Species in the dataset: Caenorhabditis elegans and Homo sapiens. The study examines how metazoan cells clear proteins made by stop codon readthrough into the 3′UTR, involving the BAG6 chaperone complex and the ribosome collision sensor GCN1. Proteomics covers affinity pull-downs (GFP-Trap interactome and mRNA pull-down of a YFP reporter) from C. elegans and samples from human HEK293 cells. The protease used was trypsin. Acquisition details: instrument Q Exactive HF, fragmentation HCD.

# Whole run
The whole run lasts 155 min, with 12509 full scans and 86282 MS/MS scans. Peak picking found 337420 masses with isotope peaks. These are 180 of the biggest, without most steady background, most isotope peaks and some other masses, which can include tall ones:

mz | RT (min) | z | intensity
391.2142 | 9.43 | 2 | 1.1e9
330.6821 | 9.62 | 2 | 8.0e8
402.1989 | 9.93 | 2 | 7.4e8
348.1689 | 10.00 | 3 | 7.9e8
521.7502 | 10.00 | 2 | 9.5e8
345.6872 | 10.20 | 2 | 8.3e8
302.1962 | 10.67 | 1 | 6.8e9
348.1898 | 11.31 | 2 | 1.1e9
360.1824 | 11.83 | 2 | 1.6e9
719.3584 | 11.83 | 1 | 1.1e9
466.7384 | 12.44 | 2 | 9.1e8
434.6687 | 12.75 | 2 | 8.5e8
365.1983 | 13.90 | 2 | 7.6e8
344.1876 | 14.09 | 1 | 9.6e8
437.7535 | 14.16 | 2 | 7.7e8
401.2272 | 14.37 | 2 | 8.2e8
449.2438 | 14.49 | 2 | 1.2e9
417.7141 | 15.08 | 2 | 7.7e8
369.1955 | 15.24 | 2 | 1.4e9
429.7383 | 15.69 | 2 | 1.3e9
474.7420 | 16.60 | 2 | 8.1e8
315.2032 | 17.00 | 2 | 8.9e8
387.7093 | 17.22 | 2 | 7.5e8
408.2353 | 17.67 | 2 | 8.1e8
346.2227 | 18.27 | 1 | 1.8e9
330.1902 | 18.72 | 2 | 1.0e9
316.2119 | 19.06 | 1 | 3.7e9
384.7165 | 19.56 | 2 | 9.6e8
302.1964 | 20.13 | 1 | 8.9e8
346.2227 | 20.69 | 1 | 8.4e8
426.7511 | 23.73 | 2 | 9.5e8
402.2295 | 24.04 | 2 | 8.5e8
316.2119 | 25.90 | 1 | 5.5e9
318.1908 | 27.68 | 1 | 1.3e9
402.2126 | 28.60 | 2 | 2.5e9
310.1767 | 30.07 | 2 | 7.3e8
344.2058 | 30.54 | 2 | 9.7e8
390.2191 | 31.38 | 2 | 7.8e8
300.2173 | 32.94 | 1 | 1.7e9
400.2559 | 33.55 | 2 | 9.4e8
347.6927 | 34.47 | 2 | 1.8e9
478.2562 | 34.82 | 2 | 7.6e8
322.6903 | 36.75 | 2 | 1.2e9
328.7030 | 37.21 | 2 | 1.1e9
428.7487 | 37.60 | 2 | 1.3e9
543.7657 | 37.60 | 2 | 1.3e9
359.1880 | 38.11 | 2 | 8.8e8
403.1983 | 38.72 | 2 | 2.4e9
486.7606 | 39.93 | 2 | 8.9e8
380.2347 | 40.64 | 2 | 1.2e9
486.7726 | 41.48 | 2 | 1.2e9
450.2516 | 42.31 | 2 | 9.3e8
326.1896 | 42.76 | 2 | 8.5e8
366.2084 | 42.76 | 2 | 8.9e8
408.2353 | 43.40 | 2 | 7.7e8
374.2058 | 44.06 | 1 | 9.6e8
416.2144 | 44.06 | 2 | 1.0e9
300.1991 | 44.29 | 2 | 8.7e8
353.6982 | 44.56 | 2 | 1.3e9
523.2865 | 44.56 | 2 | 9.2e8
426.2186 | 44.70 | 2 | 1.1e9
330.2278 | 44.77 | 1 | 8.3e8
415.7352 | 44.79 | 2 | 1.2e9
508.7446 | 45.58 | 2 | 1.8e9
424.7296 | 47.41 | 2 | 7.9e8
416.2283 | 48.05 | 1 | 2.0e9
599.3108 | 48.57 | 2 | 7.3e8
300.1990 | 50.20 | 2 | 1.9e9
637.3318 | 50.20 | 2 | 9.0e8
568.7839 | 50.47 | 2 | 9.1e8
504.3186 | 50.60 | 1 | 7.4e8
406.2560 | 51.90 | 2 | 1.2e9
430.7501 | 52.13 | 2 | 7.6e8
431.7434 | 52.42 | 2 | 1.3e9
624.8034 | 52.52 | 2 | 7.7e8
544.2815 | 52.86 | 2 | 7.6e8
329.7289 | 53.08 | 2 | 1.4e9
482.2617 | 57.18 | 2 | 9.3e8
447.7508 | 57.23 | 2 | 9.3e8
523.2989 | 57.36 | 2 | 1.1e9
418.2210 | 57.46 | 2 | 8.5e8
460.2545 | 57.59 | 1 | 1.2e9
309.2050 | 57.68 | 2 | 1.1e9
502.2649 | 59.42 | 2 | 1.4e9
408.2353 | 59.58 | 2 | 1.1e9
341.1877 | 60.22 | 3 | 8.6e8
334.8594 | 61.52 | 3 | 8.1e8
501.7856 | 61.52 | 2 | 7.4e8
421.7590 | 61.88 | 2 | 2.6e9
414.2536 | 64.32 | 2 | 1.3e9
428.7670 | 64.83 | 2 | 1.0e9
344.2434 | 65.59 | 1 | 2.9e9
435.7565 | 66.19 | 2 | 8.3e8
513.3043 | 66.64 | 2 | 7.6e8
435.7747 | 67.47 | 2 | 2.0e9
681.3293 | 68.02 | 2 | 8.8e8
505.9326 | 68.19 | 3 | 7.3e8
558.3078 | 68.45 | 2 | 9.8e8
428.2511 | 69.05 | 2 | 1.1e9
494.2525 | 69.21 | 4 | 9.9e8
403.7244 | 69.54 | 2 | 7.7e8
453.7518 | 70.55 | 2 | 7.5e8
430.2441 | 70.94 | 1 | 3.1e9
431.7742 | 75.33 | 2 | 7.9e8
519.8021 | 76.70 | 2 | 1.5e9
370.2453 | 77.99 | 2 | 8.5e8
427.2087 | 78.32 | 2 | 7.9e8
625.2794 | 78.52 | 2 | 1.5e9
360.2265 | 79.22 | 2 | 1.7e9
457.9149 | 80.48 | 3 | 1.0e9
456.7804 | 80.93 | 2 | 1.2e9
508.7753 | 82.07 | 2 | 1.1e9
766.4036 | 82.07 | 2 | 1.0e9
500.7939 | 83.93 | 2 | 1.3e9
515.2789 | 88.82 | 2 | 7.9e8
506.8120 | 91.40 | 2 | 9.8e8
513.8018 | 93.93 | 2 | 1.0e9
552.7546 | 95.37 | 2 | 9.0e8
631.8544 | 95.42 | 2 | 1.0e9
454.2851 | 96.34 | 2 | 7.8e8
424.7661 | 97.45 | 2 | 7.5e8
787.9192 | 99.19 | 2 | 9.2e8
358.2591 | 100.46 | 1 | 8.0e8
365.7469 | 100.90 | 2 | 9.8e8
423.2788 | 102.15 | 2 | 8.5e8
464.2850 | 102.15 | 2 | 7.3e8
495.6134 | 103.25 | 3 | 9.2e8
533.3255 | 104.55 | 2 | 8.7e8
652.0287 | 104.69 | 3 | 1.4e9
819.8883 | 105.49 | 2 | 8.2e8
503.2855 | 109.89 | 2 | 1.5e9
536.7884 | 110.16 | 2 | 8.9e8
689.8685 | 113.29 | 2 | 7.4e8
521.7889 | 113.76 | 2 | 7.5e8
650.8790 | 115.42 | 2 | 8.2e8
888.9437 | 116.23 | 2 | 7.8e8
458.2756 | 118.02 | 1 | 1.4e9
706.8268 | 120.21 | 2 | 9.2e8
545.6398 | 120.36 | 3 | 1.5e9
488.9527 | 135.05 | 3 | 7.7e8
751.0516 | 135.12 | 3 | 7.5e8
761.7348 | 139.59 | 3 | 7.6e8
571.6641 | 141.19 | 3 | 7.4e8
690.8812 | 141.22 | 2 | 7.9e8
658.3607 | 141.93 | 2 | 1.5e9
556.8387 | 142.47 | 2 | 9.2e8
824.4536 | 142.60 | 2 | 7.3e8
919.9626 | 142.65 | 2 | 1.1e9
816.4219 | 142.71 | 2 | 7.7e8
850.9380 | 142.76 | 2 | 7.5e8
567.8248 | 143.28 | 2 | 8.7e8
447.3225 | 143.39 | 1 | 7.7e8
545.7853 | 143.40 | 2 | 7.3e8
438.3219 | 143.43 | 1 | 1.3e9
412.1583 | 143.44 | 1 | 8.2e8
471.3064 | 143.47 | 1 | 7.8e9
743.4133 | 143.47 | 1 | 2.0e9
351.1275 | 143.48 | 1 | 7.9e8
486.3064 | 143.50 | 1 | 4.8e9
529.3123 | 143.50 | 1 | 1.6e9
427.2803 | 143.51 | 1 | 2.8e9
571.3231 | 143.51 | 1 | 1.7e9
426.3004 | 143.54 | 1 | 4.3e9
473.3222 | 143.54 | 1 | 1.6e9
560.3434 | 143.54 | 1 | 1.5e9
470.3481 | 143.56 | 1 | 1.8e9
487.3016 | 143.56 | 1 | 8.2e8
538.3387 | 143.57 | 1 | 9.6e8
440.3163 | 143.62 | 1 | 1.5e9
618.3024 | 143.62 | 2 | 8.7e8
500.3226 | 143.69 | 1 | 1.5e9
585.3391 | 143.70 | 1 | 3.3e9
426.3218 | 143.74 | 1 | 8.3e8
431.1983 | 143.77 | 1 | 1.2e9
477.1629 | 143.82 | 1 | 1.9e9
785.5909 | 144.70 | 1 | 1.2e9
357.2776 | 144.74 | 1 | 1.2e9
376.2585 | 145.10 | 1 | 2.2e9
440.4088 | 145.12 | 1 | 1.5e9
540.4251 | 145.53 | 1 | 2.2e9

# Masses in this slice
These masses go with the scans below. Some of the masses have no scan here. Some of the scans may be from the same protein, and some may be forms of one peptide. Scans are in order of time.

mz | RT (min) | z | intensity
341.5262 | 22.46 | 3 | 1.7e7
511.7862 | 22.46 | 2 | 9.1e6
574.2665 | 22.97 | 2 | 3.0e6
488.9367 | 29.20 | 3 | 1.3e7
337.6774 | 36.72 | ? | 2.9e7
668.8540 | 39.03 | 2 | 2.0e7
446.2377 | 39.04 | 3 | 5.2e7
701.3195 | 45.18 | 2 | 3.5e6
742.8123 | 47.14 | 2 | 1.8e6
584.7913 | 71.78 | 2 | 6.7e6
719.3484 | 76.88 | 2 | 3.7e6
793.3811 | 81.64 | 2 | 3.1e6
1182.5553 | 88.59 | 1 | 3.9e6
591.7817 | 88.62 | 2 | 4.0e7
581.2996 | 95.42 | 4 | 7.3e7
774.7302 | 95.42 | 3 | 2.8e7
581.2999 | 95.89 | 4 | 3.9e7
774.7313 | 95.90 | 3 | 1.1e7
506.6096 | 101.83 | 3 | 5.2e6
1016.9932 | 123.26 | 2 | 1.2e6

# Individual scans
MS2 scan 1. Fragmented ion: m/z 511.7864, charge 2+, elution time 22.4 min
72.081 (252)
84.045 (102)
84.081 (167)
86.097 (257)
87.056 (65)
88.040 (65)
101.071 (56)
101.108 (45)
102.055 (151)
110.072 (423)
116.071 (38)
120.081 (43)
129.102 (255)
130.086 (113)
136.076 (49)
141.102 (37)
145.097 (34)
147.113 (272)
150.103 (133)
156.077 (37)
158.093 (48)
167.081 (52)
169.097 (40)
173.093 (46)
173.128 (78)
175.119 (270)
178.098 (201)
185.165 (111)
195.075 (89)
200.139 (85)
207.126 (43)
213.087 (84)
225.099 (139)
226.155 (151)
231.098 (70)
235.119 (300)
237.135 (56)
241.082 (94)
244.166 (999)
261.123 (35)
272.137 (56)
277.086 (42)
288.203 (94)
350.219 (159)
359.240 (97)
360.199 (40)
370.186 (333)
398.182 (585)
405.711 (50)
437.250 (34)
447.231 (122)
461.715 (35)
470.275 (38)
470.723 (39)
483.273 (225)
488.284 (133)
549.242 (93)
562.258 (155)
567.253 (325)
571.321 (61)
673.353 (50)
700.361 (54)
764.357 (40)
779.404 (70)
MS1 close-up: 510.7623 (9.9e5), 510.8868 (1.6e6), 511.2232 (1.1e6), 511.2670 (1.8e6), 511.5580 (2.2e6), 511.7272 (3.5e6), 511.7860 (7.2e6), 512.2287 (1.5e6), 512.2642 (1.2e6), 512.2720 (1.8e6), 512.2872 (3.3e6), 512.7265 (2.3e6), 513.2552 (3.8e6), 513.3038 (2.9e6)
Best candidate: IVHSGGIDPK
How sure: 99%
Peak annotations:
72.081 → imm V
84.081 → imm K-NH3
86.097 → imm L/I
88.040 → imm D
101.108 → imm K
110.072 → imm H
129.102 → y1-H2O
130.086 → y1-NH3
147.113 → y1
185.165 → a2
226.155 → y2-H2O
244.166 → y2
350.219 → b3
405.711 → y8 2+
437.250 → b4
673.353 → y7
779.404 → b8

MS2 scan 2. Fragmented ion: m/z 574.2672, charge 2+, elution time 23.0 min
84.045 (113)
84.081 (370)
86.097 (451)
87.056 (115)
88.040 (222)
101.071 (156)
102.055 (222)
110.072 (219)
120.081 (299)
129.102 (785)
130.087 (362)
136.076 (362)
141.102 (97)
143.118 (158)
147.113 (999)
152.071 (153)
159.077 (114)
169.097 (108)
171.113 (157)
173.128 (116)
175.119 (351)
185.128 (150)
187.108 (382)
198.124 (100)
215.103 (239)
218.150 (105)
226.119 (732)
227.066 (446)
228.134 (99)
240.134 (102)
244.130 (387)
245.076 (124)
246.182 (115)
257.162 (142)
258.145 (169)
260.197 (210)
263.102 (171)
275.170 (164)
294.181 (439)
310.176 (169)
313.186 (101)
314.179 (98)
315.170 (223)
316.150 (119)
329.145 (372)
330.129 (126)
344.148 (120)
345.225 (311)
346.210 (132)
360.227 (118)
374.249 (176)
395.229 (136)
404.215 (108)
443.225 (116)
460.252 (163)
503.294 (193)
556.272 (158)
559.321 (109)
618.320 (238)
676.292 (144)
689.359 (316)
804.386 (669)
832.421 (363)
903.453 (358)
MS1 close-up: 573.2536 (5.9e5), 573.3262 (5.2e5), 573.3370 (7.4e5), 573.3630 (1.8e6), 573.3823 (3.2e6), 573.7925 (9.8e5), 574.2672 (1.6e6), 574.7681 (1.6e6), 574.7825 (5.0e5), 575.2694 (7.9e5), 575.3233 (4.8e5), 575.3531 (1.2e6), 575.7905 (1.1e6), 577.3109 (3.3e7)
Best candidate: [+42.0106]-SDVDADEARK
How sure: 99%
Peak annotations:
84.045 → imm E-H2O
84.081 → imm K-NH3
88.040 → imm D
102.055 → a1
129.102 → y1-H2O
130.087 → y1-NH3
147.113 → y1
227.066 → b2-H2O
245.076 → b2
316.150 → a3
330.129 → internal DVD
344.148 → b3
374.249 → y3
443.225 → y8-H2O 2+
503.294 → y4
618.320 → y5
689.359 → y6
804.386 → y7
903.453 → y8
Probable co-eluting peptide: GSVAGTDVNAQK, charge 2, m/z 573.79; its peaks: b3 244.130, y2 275.170, y3 346.210, y4 460.252, y5 559.321, y8 832.421

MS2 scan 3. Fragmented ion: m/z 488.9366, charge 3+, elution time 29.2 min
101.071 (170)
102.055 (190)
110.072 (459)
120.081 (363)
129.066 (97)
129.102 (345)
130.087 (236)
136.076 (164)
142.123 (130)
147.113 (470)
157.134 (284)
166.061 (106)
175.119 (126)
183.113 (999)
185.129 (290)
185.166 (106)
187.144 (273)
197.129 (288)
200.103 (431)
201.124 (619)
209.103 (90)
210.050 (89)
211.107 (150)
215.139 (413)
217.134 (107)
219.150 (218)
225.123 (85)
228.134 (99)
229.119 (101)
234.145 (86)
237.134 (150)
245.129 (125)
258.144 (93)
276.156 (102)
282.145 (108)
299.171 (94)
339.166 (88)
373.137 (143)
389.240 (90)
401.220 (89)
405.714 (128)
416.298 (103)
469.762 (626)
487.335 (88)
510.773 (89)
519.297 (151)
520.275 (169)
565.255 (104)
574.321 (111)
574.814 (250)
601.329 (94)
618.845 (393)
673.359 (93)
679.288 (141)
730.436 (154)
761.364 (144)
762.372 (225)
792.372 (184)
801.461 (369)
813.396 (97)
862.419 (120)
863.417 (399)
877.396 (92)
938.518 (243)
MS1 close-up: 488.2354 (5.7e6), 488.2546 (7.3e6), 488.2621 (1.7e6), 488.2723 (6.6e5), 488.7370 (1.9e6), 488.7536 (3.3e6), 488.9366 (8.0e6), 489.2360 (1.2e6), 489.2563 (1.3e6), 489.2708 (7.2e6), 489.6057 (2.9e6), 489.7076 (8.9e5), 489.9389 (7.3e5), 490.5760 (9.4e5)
Best candidate: EVAQVHAENAIRK
How sure: 99%
Peak annotations:
101.071 → imm Q
102.055 → a1
110.072 → imm H
129.102 → y1-H2O
130.087 → y1-NH3
147.113 → y1
201.124 → a2
211.107 → b2-H2O
229.119 → b2
282.145 → b3-H2O
299.171 → internal VAQ
416.298 → y3
469.762 → y8 2+
487.335 → y4
519.297 → y9 2+
574.321 → y10-H2O 2+
574.814 → y10-NH3 2+
618.845 → y11 2+
801.461 → y7
938.518 → y8

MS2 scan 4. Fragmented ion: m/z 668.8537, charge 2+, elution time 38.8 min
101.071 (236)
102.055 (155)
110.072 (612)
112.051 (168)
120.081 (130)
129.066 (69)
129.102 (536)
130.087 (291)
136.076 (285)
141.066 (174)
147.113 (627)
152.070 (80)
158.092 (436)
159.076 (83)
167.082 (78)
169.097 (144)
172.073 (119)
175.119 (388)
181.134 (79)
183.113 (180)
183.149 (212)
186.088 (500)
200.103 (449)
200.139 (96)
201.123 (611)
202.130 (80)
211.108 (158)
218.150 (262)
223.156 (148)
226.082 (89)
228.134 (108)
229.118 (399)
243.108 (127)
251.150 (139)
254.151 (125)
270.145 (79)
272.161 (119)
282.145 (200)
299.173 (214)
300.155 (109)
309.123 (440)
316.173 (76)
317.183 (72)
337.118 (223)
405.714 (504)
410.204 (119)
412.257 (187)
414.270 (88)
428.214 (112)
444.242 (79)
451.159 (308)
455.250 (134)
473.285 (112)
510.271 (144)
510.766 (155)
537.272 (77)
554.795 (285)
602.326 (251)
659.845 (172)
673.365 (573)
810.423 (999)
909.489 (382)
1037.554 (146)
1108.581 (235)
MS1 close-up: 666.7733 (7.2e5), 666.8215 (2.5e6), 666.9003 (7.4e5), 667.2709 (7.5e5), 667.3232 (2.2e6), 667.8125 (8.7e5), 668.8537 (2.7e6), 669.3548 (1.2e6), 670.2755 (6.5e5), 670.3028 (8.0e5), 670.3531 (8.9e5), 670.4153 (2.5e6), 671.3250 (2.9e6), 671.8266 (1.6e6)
Compared with scan 3, the neutral mass is about 128.10 Da lighter. The peaks in common include that scan's b2. Moved by the same mass, divided by the ion's charge: scan 3's y7 to 673.365 (y6 here), y8 to 810.423 (y7 here), y8 2+ to 405.714 (y7 2+ here), y9 2+ to 455.250 (y8 2+ here), y11 2+ to 554.795 (y10 2+ here).
Best candidate: EVAQVHAENAIR
How sure: 99%
Peak annotations:
101.071 → imm Q
102.055 → a1
110.072 → imm H
158.092 → y1-NH3
175.119 → y1
186.088 → internal NA
200.103 → internal AQ
200.139 → internal QV-CO
201.123 → a2
211.108 → b2-H2O
228.134 → internal QV
229.118 → b2
272.161 → a3
282.145 → b3-H2O
299.173 → internal VAQ
300.155 → b3
405.714 → y7 2+
410.204 → b4-H2O
428.214 → b4
455.250 → y8 2+
473.285 → y4
510.271 → y9-H2O 2+
510.766 → y9-NH3 2+
554.795 → y10 2+
602.326 → y5
659.845 → precursor-H2O 2+
673.365 → y6
810.423 → y7
909.489 → y8
1037.554 → y9
1108.581 → y10

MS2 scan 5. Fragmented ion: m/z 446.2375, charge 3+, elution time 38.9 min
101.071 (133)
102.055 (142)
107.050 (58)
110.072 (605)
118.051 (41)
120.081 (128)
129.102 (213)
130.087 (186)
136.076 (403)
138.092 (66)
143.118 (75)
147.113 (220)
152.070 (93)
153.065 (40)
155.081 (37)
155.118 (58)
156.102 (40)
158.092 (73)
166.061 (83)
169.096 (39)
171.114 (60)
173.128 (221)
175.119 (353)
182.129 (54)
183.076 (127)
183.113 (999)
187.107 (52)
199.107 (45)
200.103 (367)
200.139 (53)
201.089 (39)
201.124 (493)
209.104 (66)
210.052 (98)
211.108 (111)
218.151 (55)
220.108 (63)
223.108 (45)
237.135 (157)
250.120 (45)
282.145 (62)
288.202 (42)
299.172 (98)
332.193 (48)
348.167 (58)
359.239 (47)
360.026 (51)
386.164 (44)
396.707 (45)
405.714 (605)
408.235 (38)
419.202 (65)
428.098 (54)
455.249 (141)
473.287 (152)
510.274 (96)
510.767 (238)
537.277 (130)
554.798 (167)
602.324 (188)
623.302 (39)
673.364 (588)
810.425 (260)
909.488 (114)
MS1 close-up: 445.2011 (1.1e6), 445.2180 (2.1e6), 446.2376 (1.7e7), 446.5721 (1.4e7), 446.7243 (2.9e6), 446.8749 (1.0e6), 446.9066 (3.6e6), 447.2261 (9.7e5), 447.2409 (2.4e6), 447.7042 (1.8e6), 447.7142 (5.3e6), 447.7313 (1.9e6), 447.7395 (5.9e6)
The same neutral mass as scan 4, in a different charge state and at about the same time. The peaks in common include that scan's y4, y5, y6, y7, y7 2+, y8, y8 2+ and y10 2+.
Best candidate: EVAQVHAENAIR
How sure: 99%
Peak annotations:
101.071 → imm Q
102.055 → a1
110.072 → imm H
143.118 → internal VA-CO
158.092 → y1-NH3
171.114 → internal VA
175.119 → y1
183.076 → internal AE-H2O
200.103 → internal AQ
201.089 → internal AE
201.124 → a2
209.104 → internal HA
211.108 → b2-H2O
237.135 → internal VH
282.145 → b3-H2O
288.202 → y2
299.172 → internal VAQ
359.239 → y3
396.707 → y7-H2O 2+
405.714 → y7 2+
455.249 → y8 2+
473.287 → y4
510.274 → y9-H2O 2+
510.767 → y9-NH3 2+
554.798 → y10 2+
602.324 → y5
673.364 → y6
810.425 → y7
909.488 → y8

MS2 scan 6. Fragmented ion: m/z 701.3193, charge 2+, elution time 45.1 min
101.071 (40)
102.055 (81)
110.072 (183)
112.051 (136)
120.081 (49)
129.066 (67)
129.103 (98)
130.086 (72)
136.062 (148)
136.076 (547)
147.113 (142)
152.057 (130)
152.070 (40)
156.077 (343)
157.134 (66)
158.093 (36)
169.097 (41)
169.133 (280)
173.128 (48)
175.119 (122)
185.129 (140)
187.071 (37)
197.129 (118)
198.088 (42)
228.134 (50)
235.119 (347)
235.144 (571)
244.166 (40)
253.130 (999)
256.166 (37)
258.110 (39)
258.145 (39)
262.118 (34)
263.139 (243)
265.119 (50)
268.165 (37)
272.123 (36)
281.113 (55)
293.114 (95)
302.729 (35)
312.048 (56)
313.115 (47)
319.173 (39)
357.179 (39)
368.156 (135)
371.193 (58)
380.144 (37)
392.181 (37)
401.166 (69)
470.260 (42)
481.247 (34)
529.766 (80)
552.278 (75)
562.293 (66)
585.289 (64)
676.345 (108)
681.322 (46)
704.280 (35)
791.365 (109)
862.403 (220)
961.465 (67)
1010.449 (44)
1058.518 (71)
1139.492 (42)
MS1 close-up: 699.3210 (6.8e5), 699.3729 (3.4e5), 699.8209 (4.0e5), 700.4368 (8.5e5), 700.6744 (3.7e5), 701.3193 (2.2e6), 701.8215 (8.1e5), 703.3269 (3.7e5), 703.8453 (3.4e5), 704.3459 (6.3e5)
Best candidate: VYESNQEAIDPH
How sure: 99%
Peak annotations:
101.071 → imm Q
102.055 → imm E
110.072 → imm H
136.076 → imm Y
156.077 → y1
157.134 → internal AI-CO
185.129 → internal AI
235.119 → y2-H2O
235.144 → a2
253.130 → y2
258.110 → internal QE
263.139 → b2
265.119 → internal YE-CO
293.114 → internal YE
368.156 → y3
380.144 → internal YES
392.181 → b3
481.247 → y4
552.278 → y5
681.322 → y6
704.280 → b6-NH3
791.365 → y7-H2O
1010.449 → y9
1139.492 → y10

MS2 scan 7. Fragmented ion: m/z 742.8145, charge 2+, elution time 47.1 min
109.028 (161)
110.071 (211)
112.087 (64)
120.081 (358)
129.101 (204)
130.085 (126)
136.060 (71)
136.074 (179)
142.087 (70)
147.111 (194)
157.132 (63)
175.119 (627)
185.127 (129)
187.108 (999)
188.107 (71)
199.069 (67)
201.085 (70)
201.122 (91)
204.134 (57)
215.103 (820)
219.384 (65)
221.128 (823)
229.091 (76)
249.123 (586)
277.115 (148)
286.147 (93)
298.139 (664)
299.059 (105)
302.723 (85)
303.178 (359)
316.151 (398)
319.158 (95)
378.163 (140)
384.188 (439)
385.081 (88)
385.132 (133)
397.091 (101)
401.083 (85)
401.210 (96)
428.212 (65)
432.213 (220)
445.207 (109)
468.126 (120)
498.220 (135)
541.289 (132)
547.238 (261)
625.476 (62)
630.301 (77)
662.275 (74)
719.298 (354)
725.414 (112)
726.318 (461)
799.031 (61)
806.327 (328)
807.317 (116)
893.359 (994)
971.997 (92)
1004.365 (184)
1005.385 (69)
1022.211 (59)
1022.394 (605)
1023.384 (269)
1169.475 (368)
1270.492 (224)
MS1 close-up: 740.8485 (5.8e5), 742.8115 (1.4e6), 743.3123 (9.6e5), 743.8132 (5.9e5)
Best candidate: DVTFESSGDDEQR
How sure: 99%
Peak annotations:
112.087 → imm R-NH3
120.081 → imm F
175.119 → y1
187.108 → a2
201.122 → internal VT
215.103 → b2
221.128 → internal TF-CO
249.123 → internal TF
286.147 → y2-NH3
298.139 → b3-H2O
303.178 → y2
316.151 → b3
445.207 → b4-H2O
662.275 → y5
719.298 → y6
806.327 → y7
893.359 → y8
1005.385 → y9-NH3
1022.394 → y9
1169.475 → y10

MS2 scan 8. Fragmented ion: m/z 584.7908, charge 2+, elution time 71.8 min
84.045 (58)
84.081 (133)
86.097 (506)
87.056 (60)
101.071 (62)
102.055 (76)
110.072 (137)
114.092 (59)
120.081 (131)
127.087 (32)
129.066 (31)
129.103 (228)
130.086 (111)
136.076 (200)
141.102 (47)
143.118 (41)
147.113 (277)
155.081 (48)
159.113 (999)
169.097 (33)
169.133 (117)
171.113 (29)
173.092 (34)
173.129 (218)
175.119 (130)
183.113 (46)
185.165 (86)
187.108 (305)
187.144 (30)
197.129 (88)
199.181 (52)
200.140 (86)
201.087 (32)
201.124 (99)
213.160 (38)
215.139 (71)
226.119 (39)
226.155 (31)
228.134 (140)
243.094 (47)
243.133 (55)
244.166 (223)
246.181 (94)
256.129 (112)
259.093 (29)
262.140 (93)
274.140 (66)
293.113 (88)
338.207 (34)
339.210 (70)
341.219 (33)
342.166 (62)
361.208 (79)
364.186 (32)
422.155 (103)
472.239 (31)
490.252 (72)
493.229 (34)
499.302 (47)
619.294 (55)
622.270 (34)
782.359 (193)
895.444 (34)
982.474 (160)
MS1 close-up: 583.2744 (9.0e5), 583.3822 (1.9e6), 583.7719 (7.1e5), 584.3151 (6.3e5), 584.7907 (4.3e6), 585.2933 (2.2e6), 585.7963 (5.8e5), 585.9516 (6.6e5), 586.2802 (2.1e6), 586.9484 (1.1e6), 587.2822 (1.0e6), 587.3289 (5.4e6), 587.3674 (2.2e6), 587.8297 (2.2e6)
Best candidate: SVSIYEEVDK
How sure: 99%
Peak annotations:
84.045 → imm E-H2O
84.081 → imm K-NH3
86.097 → imm L/I
102.055 → imm E
129.103 → y1-H2O
130.086 → y1-NH3
136.076 → imm Y
147.113 → y1
159.113 → a2
169.097 → b2-H2O
173.129 → internal SI-CO
183.113 → internal SI-H2O
187.108 → b2
201.124 → internal SI
256.129 → b3-H2O
259.093 → internal EE
262.140 → y2
274.140 → b3
293.113 → internal YE
361.208 → y3
364.186 → internal SIY
422.155 → internal YEE
472.239 → y4-H2O
490.252 → y4
493.229 → internal SIYE
619.294 → y5
782.359 → y6
895.444 → y7
982.474 → y8

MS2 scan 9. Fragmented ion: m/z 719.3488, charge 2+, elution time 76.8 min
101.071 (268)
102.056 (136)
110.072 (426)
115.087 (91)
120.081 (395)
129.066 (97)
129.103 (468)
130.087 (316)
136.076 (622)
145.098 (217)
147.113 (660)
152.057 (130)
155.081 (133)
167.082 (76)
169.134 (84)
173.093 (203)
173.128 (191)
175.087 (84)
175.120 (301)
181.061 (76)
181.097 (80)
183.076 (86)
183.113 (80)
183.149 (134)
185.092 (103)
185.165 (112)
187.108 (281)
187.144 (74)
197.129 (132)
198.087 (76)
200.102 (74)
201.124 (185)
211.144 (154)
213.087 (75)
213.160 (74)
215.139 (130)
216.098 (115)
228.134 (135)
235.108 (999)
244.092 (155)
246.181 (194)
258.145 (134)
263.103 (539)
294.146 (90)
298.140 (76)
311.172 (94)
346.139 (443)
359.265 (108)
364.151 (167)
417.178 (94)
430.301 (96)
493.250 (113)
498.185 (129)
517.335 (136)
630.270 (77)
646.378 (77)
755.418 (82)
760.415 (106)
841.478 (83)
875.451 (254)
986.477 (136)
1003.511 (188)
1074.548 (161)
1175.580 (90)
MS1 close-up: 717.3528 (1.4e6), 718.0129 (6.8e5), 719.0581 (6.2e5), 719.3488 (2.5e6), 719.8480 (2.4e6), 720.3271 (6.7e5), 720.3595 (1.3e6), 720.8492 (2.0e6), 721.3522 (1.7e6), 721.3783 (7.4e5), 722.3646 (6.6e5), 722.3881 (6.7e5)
Best candidate: DFTAQDNESALVK
How sure: 99%
Peak annotations:
101.071 → imm Q
102.056 → imm E
120.081 → imm F
129.103 → y1-H2O
130.087 → y1-NH3
145.098 → internal TA-CO
147.113 → y1
155.081 → internal TA-H2O
173.093 → internal TA
185.165 → internal LV-CO
200.102 → internal AQ
213.160 → internal LV
216.098 → internal QD-CO
235.108 → a2
244.092 → internal QD
246.181 → y2
263.103 → b2
346.139 → b3-H2O
359.265 → y3
364.151 → b3
417.178 → b4-H2O
430.301 → y4
493.250 → y9-H2O 2+
517.335 → y5
646.378 → y6
760.415 → y7
875.451 → y8
986.477 → y9-NH3
1003.511 → y9
1074.548 → y10

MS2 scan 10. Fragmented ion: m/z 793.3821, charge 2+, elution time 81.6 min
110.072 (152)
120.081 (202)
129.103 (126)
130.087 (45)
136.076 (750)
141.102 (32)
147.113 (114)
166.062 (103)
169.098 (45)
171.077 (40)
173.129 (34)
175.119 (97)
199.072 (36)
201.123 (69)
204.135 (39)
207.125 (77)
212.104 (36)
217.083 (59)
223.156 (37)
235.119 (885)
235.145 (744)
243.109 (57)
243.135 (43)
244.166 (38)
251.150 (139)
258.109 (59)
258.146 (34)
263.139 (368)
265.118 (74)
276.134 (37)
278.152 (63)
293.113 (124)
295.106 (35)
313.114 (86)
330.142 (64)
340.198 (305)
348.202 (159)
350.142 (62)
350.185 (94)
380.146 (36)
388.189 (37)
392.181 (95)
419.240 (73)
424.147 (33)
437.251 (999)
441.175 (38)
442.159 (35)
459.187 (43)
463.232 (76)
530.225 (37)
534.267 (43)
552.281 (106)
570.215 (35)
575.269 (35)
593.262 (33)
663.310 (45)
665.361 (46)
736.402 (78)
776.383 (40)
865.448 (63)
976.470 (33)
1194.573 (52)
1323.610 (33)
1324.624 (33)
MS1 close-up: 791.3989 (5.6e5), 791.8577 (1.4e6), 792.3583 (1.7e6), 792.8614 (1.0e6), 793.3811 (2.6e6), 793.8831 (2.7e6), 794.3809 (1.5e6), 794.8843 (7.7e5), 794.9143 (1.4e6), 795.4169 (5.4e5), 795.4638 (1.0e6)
Compared with scan 6, the neutral mass is about 184.13 Da heavier. Recurring here: scan 6's b2 and b3. Moved by the same mass: scan 6's y1 to 340.198 (y3 here), y2 to 437.251 (y4 here), y3 to 552.281 (y5 here), y4 to 665.361 (y6 here), y5 to 736.402 (y7 here).
Best candidate: VYESNQEAIDPHLA
How sure: 99%
Peak annotations:
110.072 → imm H
136.076 → imm Y
199.072 → internal ES-H2O
207.125 → internal PH-CO
217.083 → internal ES
223.156 → internal HL-CO
235.119 → internal PH
235.145 → a2
243.109 → internal NQ
251.150 → internal HL
258.109 → internal QE
263.139 → b2
265.118 → internal YE-CO
293.113 → internal YE
330.142 → internal SNQ
340.198 → y3
348.202 → internal PHL
380.146 → internal YES
392.181 → b3
419.240 → y4-H2O
437.251 → y4
459.187 → internal ESNQ
463.232 → internal IDPH
534.267 → y5-H2O
552.281 → y5
593.262 → b5
665.361 → y6
736.402 → y7
865.448 → y8
976.470 → y9-NH3
1194.573 → y11
1323.610 → y12
1324.624 → y12 isotope

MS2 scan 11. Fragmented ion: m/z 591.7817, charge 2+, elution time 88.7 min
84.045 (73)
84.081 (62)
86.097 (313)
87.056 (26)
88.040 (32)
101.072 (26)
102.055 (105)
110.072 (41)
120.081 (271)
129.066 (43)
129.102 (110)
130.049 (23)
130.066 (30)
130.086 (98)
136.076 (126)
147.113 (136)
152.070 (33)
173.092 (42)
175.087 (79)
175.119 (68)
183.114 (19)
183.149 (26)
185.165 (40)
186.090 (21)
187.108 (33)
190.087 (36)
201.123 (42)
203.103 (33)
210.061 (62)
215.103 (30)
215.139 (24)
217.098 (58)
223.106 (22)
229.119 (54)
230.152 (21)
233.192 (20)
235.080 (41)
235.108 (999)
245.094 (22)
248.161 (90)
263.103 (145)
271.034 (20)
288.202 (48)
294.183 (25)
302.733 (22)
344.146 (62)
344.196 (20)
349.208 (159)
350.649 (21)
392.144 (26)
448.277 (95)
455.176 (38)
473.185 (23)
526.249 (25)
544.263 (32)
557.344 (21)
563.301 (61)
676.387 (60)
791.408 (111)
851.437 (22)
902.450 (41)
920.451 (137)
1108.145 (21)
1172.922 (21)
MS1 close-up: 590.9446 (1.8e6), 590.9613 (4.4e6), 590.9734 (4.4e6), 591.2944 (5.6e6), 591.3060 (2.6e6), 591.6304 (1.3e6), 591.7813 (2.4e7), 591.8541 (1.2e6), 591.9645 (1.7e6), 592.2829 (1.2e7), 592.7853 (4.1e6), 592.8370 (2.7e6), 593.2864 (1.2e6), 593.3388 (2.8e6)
Best candidate: DFEDLDVTTK
How sure: 99%
Peak annotations:
84.045 → imm E-H2O
84.081 → imm K-NH3
86.097 → imm L/I
88.040 → a1
102.055 → imm E
120.081 → imm F
129.102 → y1-H2O
130.086 → y1-NH3
147.113 → y1
183.114 → internal VT-H2O
187.108 → internal DV-CO
201.123 → internal VT
203.103 → internal TT
215.103 → internal DV
229.119 → internal DL
230.152 → y2-H2O
235.108 → a2
245.094 → b2-H2O
248.161 → y2
263.103 → b2
344.146 → internal DLD
349.208 → y3
392.144 → b3
448.277 → y4
473.185 → internal EDLD
563.301 → y5
676.387 → y6
791.408 → y7
902.450 → y8-H2O
920.451 → y8

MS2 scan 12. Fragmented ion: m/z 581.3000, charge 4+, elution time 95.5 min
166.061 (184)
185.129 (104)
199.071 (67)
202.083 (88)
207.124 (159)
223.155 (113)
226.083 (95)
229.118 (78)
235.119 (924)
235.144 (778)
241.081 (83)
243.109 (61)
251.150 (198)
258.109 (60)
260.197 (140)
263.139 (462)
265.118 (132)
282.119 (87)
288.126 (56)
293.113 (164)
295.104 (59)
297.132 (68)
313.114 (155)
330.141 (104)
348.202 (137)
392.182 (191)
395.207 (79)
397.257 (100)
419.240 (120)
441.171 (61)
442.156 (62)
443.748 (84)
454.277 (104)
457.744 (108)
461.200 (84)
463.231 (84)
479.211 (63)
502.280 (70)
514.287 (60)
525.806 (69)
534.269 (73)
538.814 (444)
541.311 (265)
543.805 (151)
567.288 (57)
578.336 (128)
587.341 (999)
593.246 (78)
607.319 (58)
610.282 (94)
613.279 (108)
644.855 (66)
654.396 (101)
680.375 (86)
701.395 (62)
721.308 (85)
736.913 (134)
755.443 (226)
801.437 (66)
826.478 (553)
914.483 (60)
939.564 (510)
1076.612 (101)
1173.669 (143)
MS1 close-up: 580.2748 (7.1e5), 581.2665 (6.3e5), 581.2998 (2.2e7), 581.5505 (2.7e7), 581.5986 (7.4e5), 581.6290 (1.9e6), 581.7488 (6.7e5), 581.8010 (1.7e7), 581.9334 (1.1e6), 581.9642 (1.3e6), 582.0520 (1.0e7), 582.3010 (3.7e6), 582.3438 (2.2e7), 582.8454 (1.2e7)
Relative to scan 10, the neutral mass is about 736.42 Da heavier. The peaks in common include that scan's b2 and b3. Shifted by that mass: scan 10's y3 to 1076.612 (y10 here), y4 to 1173.669 (y11 here).
Best candidate: VYESNQEAIDPHLATISGHLK
How sure: 99%
Peak annotations:
185.129 → internal AI
202.083 → internal SN
207.124 → internal PH-CO
223.155 → internal HL-CO
229.118 → internal ID
235.119 → internal PH
235.144 → a2
243.109 → internal NQ
251.150 → internal HL
258.109 → internal QE
260.197 → y2
263.139 → b2
265.118 → internal YE-CO
282.119 → internal SGH
293.113 → internal YE
330.141 → internal SNQ
348.202 → internal PHL
392.182 → b3
395.207 → internal ISGH
397.257 → y3
419.240 → internal PHLA
454.277 → y4
461.200 → b4-H2O
463.231 → internal IDPH
479.211 → b4
538.814 → y10 2+
541.311 → y5
578.336 → y11-H2O 2+
587.341 → y11 2+
644.855 → y12 2+
654.396 → y6
701.395 → y13 2+
721.308 → b6
736.913 → y14 2+
755.443 → y7
801.437 → y15 2+
826.478 → y8
939.564 → y9
1076.612 → y10
1173.669 → y11

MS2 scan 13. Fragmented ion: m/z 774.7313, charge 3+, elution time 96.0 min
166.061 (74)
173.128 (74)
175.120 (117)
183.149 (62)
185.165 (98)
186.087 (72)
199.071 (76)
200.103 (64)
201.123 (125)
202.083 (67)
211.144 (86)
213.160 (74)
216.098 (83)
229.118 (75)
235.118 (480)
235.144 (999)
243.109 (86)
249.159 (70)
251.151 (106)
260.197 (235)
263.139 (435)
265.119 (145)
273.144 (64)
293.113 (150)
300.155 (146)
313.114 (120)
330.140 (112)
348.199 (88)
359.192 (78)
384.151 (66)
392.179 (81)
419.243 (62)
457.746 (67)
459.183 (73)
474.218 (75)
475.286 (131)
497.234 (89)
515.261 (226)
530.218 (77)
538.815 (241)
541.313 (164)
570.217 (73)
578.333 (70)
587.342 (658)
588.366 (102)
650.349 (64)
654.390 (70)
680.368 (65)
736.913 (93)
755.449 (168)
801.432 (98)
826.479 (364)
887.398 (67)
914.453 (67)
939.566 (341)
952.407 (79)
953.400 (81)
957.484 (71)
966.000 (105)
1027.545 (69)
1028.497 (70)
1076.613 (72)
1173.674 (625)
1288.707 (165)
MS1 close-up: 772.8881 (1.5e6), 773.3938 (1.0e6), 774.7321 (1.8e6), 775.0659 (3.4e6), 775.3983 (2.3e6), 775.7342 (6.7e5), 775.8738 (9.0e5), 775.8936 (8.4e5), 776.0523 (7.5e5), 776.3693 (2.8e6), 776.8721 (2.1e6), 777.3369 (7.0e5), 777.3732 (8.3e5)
Same neutral mass as scan 12, at another charge. Recurring here: that scan's y8, y9, y10, y10 2+, y11, y11 2+, y14 2+ and y15 2+.
Best candidate: VYESNQEAIDPHLATISGHLK
How sure: 99%
Peak annotations:
173.128 → internal IS-CO
201.123 → internal IS
202.083 → internal SN
229.118 → internal ID
235.118 → internal PH
235.144 → a2
243.109 → internal NQ
251.151 → internal HL
260.197 → y2
263.139 → b2
265.119 → internal YE-CO
293.113 → internal YE
300.155 → internal AID
330.140 → internal SNQ
359.192 → internal TISG
392.179 → b3
419.243 → internal PHLA
459.183 → internal ESNQ
538.815 → y10 2+
541.313 → y5
578.333 → y11-H2O 2+
587.342 → y11 2+
654.390 → y6
736.913 → y14 2+
755.449 → y7
801.432 → y15 2+
826.479 → y8
939.566 → y9
957.484 → y18-NH3 2+
966.000 → y18 2+
1076.613 → y10
1173.674 → y11
1288.707 → y12

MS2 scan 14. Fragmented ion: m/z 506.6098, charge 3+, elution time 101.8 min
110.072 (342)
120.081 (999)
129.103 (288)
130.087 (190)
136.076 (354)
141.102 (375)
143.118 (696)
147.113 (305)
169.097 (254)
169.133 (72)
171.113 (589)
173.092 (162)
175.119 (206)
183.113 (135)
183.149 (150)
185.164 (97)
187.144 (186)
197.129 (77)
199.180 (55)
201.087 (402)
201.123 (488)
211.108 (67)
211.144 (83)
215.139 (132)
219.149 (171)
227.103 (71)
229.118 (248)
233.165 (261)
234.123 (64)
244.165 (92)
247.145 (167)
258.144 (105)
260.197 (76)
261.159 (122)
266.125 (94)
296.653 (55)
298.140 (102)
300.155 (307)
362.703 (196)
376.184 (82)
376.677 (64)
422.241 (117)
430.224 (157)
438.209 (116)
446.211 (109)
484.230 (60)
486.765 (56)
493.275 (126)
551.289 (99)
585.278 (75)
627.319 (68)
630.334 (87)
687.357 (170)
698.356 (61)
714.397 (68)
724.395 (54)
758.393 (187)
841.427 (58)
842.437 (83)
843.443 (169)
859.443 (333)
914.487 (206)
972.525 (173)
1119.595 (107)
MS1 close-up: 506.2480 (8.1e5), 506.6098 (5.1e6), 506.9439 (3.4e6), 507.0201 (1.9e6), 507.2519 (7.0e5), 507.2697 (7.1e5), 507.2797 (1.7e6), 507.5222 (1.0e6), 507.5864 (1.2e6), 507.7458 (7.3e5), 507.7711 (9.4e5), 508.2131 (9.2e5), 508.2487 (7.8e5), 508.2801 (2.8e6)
Best candidate: VAEVFLTAGHAFQK
How sure: 99%
Peak annotations:
110.072 → imm H
120.081 → imm F
129.103 → y1-H2O
130.087 → y1-NH3
143.118 → a2
147.113 → y1
171.113 → b2
173.092 → internal TA
187.144 → internal LT-CO
197.129 → internal LT-H2O
201.087 → internal AE
201.123 → internal EV-CO
211.108 → internal EV-H2O
215.139 → internal LT
229.118 → internal EV
233.165 → internal FL-CO
247.145 → y4 2+
258.144 → y2-NH3
261.159 → internal FL
266.125 → internal AGH
300.155 → b3
376.184 → internal EVF
422.241 → y3
430.224 → y8 2+
484.230 → internal HAFQ
486.765 → y9 2+
493.275 → y4
551.289 → y10-H2O 2+
630.334 → y5
687.357 → y6
758.393 → y7
841.427 → y8-H2O
859.443 → y8
972.525 → y9
1119.595 → y10

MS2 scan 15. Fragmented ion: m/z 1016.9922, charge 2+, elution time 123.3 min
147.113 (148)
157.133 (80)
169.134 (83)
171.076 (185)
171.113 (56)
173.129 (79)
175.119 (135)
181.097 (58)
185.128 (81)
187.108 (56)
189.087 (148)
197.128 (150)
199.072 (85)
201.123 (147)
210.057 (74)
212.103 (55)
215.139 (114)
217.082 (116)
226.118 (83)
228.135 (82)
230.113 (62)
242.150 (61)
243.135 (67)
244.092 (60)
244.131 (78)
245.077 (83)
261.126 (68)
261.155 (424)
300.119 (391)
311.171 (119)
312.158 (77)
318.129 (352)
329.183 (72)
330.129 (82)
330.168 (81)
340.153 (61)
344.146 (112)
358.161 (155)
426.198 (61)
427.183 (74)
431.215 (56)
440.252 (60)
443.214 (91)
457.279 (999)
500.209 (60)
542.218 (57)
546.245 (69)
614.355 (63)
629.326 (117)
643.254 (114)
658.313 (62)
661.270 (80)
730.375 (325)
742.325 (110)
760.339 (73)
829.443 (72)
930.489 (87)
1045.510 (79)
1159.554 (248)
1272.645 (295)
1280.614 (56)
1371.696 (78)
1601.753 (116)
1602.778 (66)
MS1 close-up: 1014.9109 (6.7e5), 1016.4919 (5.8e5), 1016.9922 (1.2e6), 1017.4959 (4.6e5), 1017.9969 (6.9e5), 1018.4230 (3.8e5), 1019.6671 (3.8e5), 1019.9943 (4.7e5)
Best candidate: unknown

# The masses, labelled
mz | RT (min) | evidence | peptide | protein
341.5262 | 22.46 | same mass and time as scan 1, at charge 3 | IVHSGGIDPK | ymel-1
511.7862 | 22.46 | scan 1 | IVHSGGIDPK | ymel-1
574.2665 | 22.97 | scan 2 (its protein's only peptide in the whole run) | [+42.0106]-SDVDADEARK | tni-4 (rests on one peptide)
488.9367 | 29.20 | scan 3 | EVAQVHAENAIRK | did-2
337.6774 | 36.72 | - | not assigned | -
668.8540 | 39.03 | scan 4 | EVAQVHAENAIR | did-2
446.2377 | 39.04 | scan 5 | EVAQVHAENAIR | did-2
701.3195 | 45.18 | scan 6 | VYESNQEAIDPH | ret-1
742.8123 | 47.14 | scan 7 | DVTFESSGDDEQR | lgc-32
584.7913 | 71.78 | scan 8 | SVSIYEEVDK | mrps-34
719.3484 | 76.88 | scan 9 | DFTAQDNESALVK | ymel-1
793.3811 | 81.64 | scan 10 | VYESNQEAIDPHLA | ret-1
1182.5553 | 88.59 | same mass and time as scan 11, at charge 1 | DFEDLDVTTK | did-2
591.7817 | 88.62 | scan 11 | DFEDLDVTTK | did-2
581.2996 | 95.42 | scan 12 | VYESNQEAIDPHLATISGHLK | ret-1
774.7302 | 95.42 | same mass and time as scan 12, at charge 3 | VYESNQEAIDPHLATISGHLK | ret-1
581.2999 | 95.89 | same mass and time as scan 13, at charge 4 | VYESNQEAIDPHLATISGHLK | ret-1
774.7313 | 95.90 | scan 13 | VYESNQEAIDPHLATISGHLK | ret-1
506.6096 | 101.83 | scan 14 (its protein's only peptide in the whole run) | VAEVFLTAGHAFQK | Chromatin complexes subunit BAP18 (H8ESF1) (rests on one peptide)
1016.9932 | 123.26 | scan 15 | not assigned | -

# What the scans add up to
- Scans 1 and 9: 2 peptides of ATP-dependent zinc metalloprotease YME1 homolog (ymel-1, P54813). These scans cover residues 432-441 and 612-624 of its 723 residues.
- Scans 3, 4, 5 and 11: 3 peptides of Charged multivesicular body protein 1b (did-2, Q9TXI3). These scans cover residues 52-64 and 127-136 of its 205 residues.
- Scans 6, 10, 12 and 13: 3 peptides of Reticulon-like protein (ret-1, G5EDI2). These scans cover residues 3257-3277 of its 3303 residues.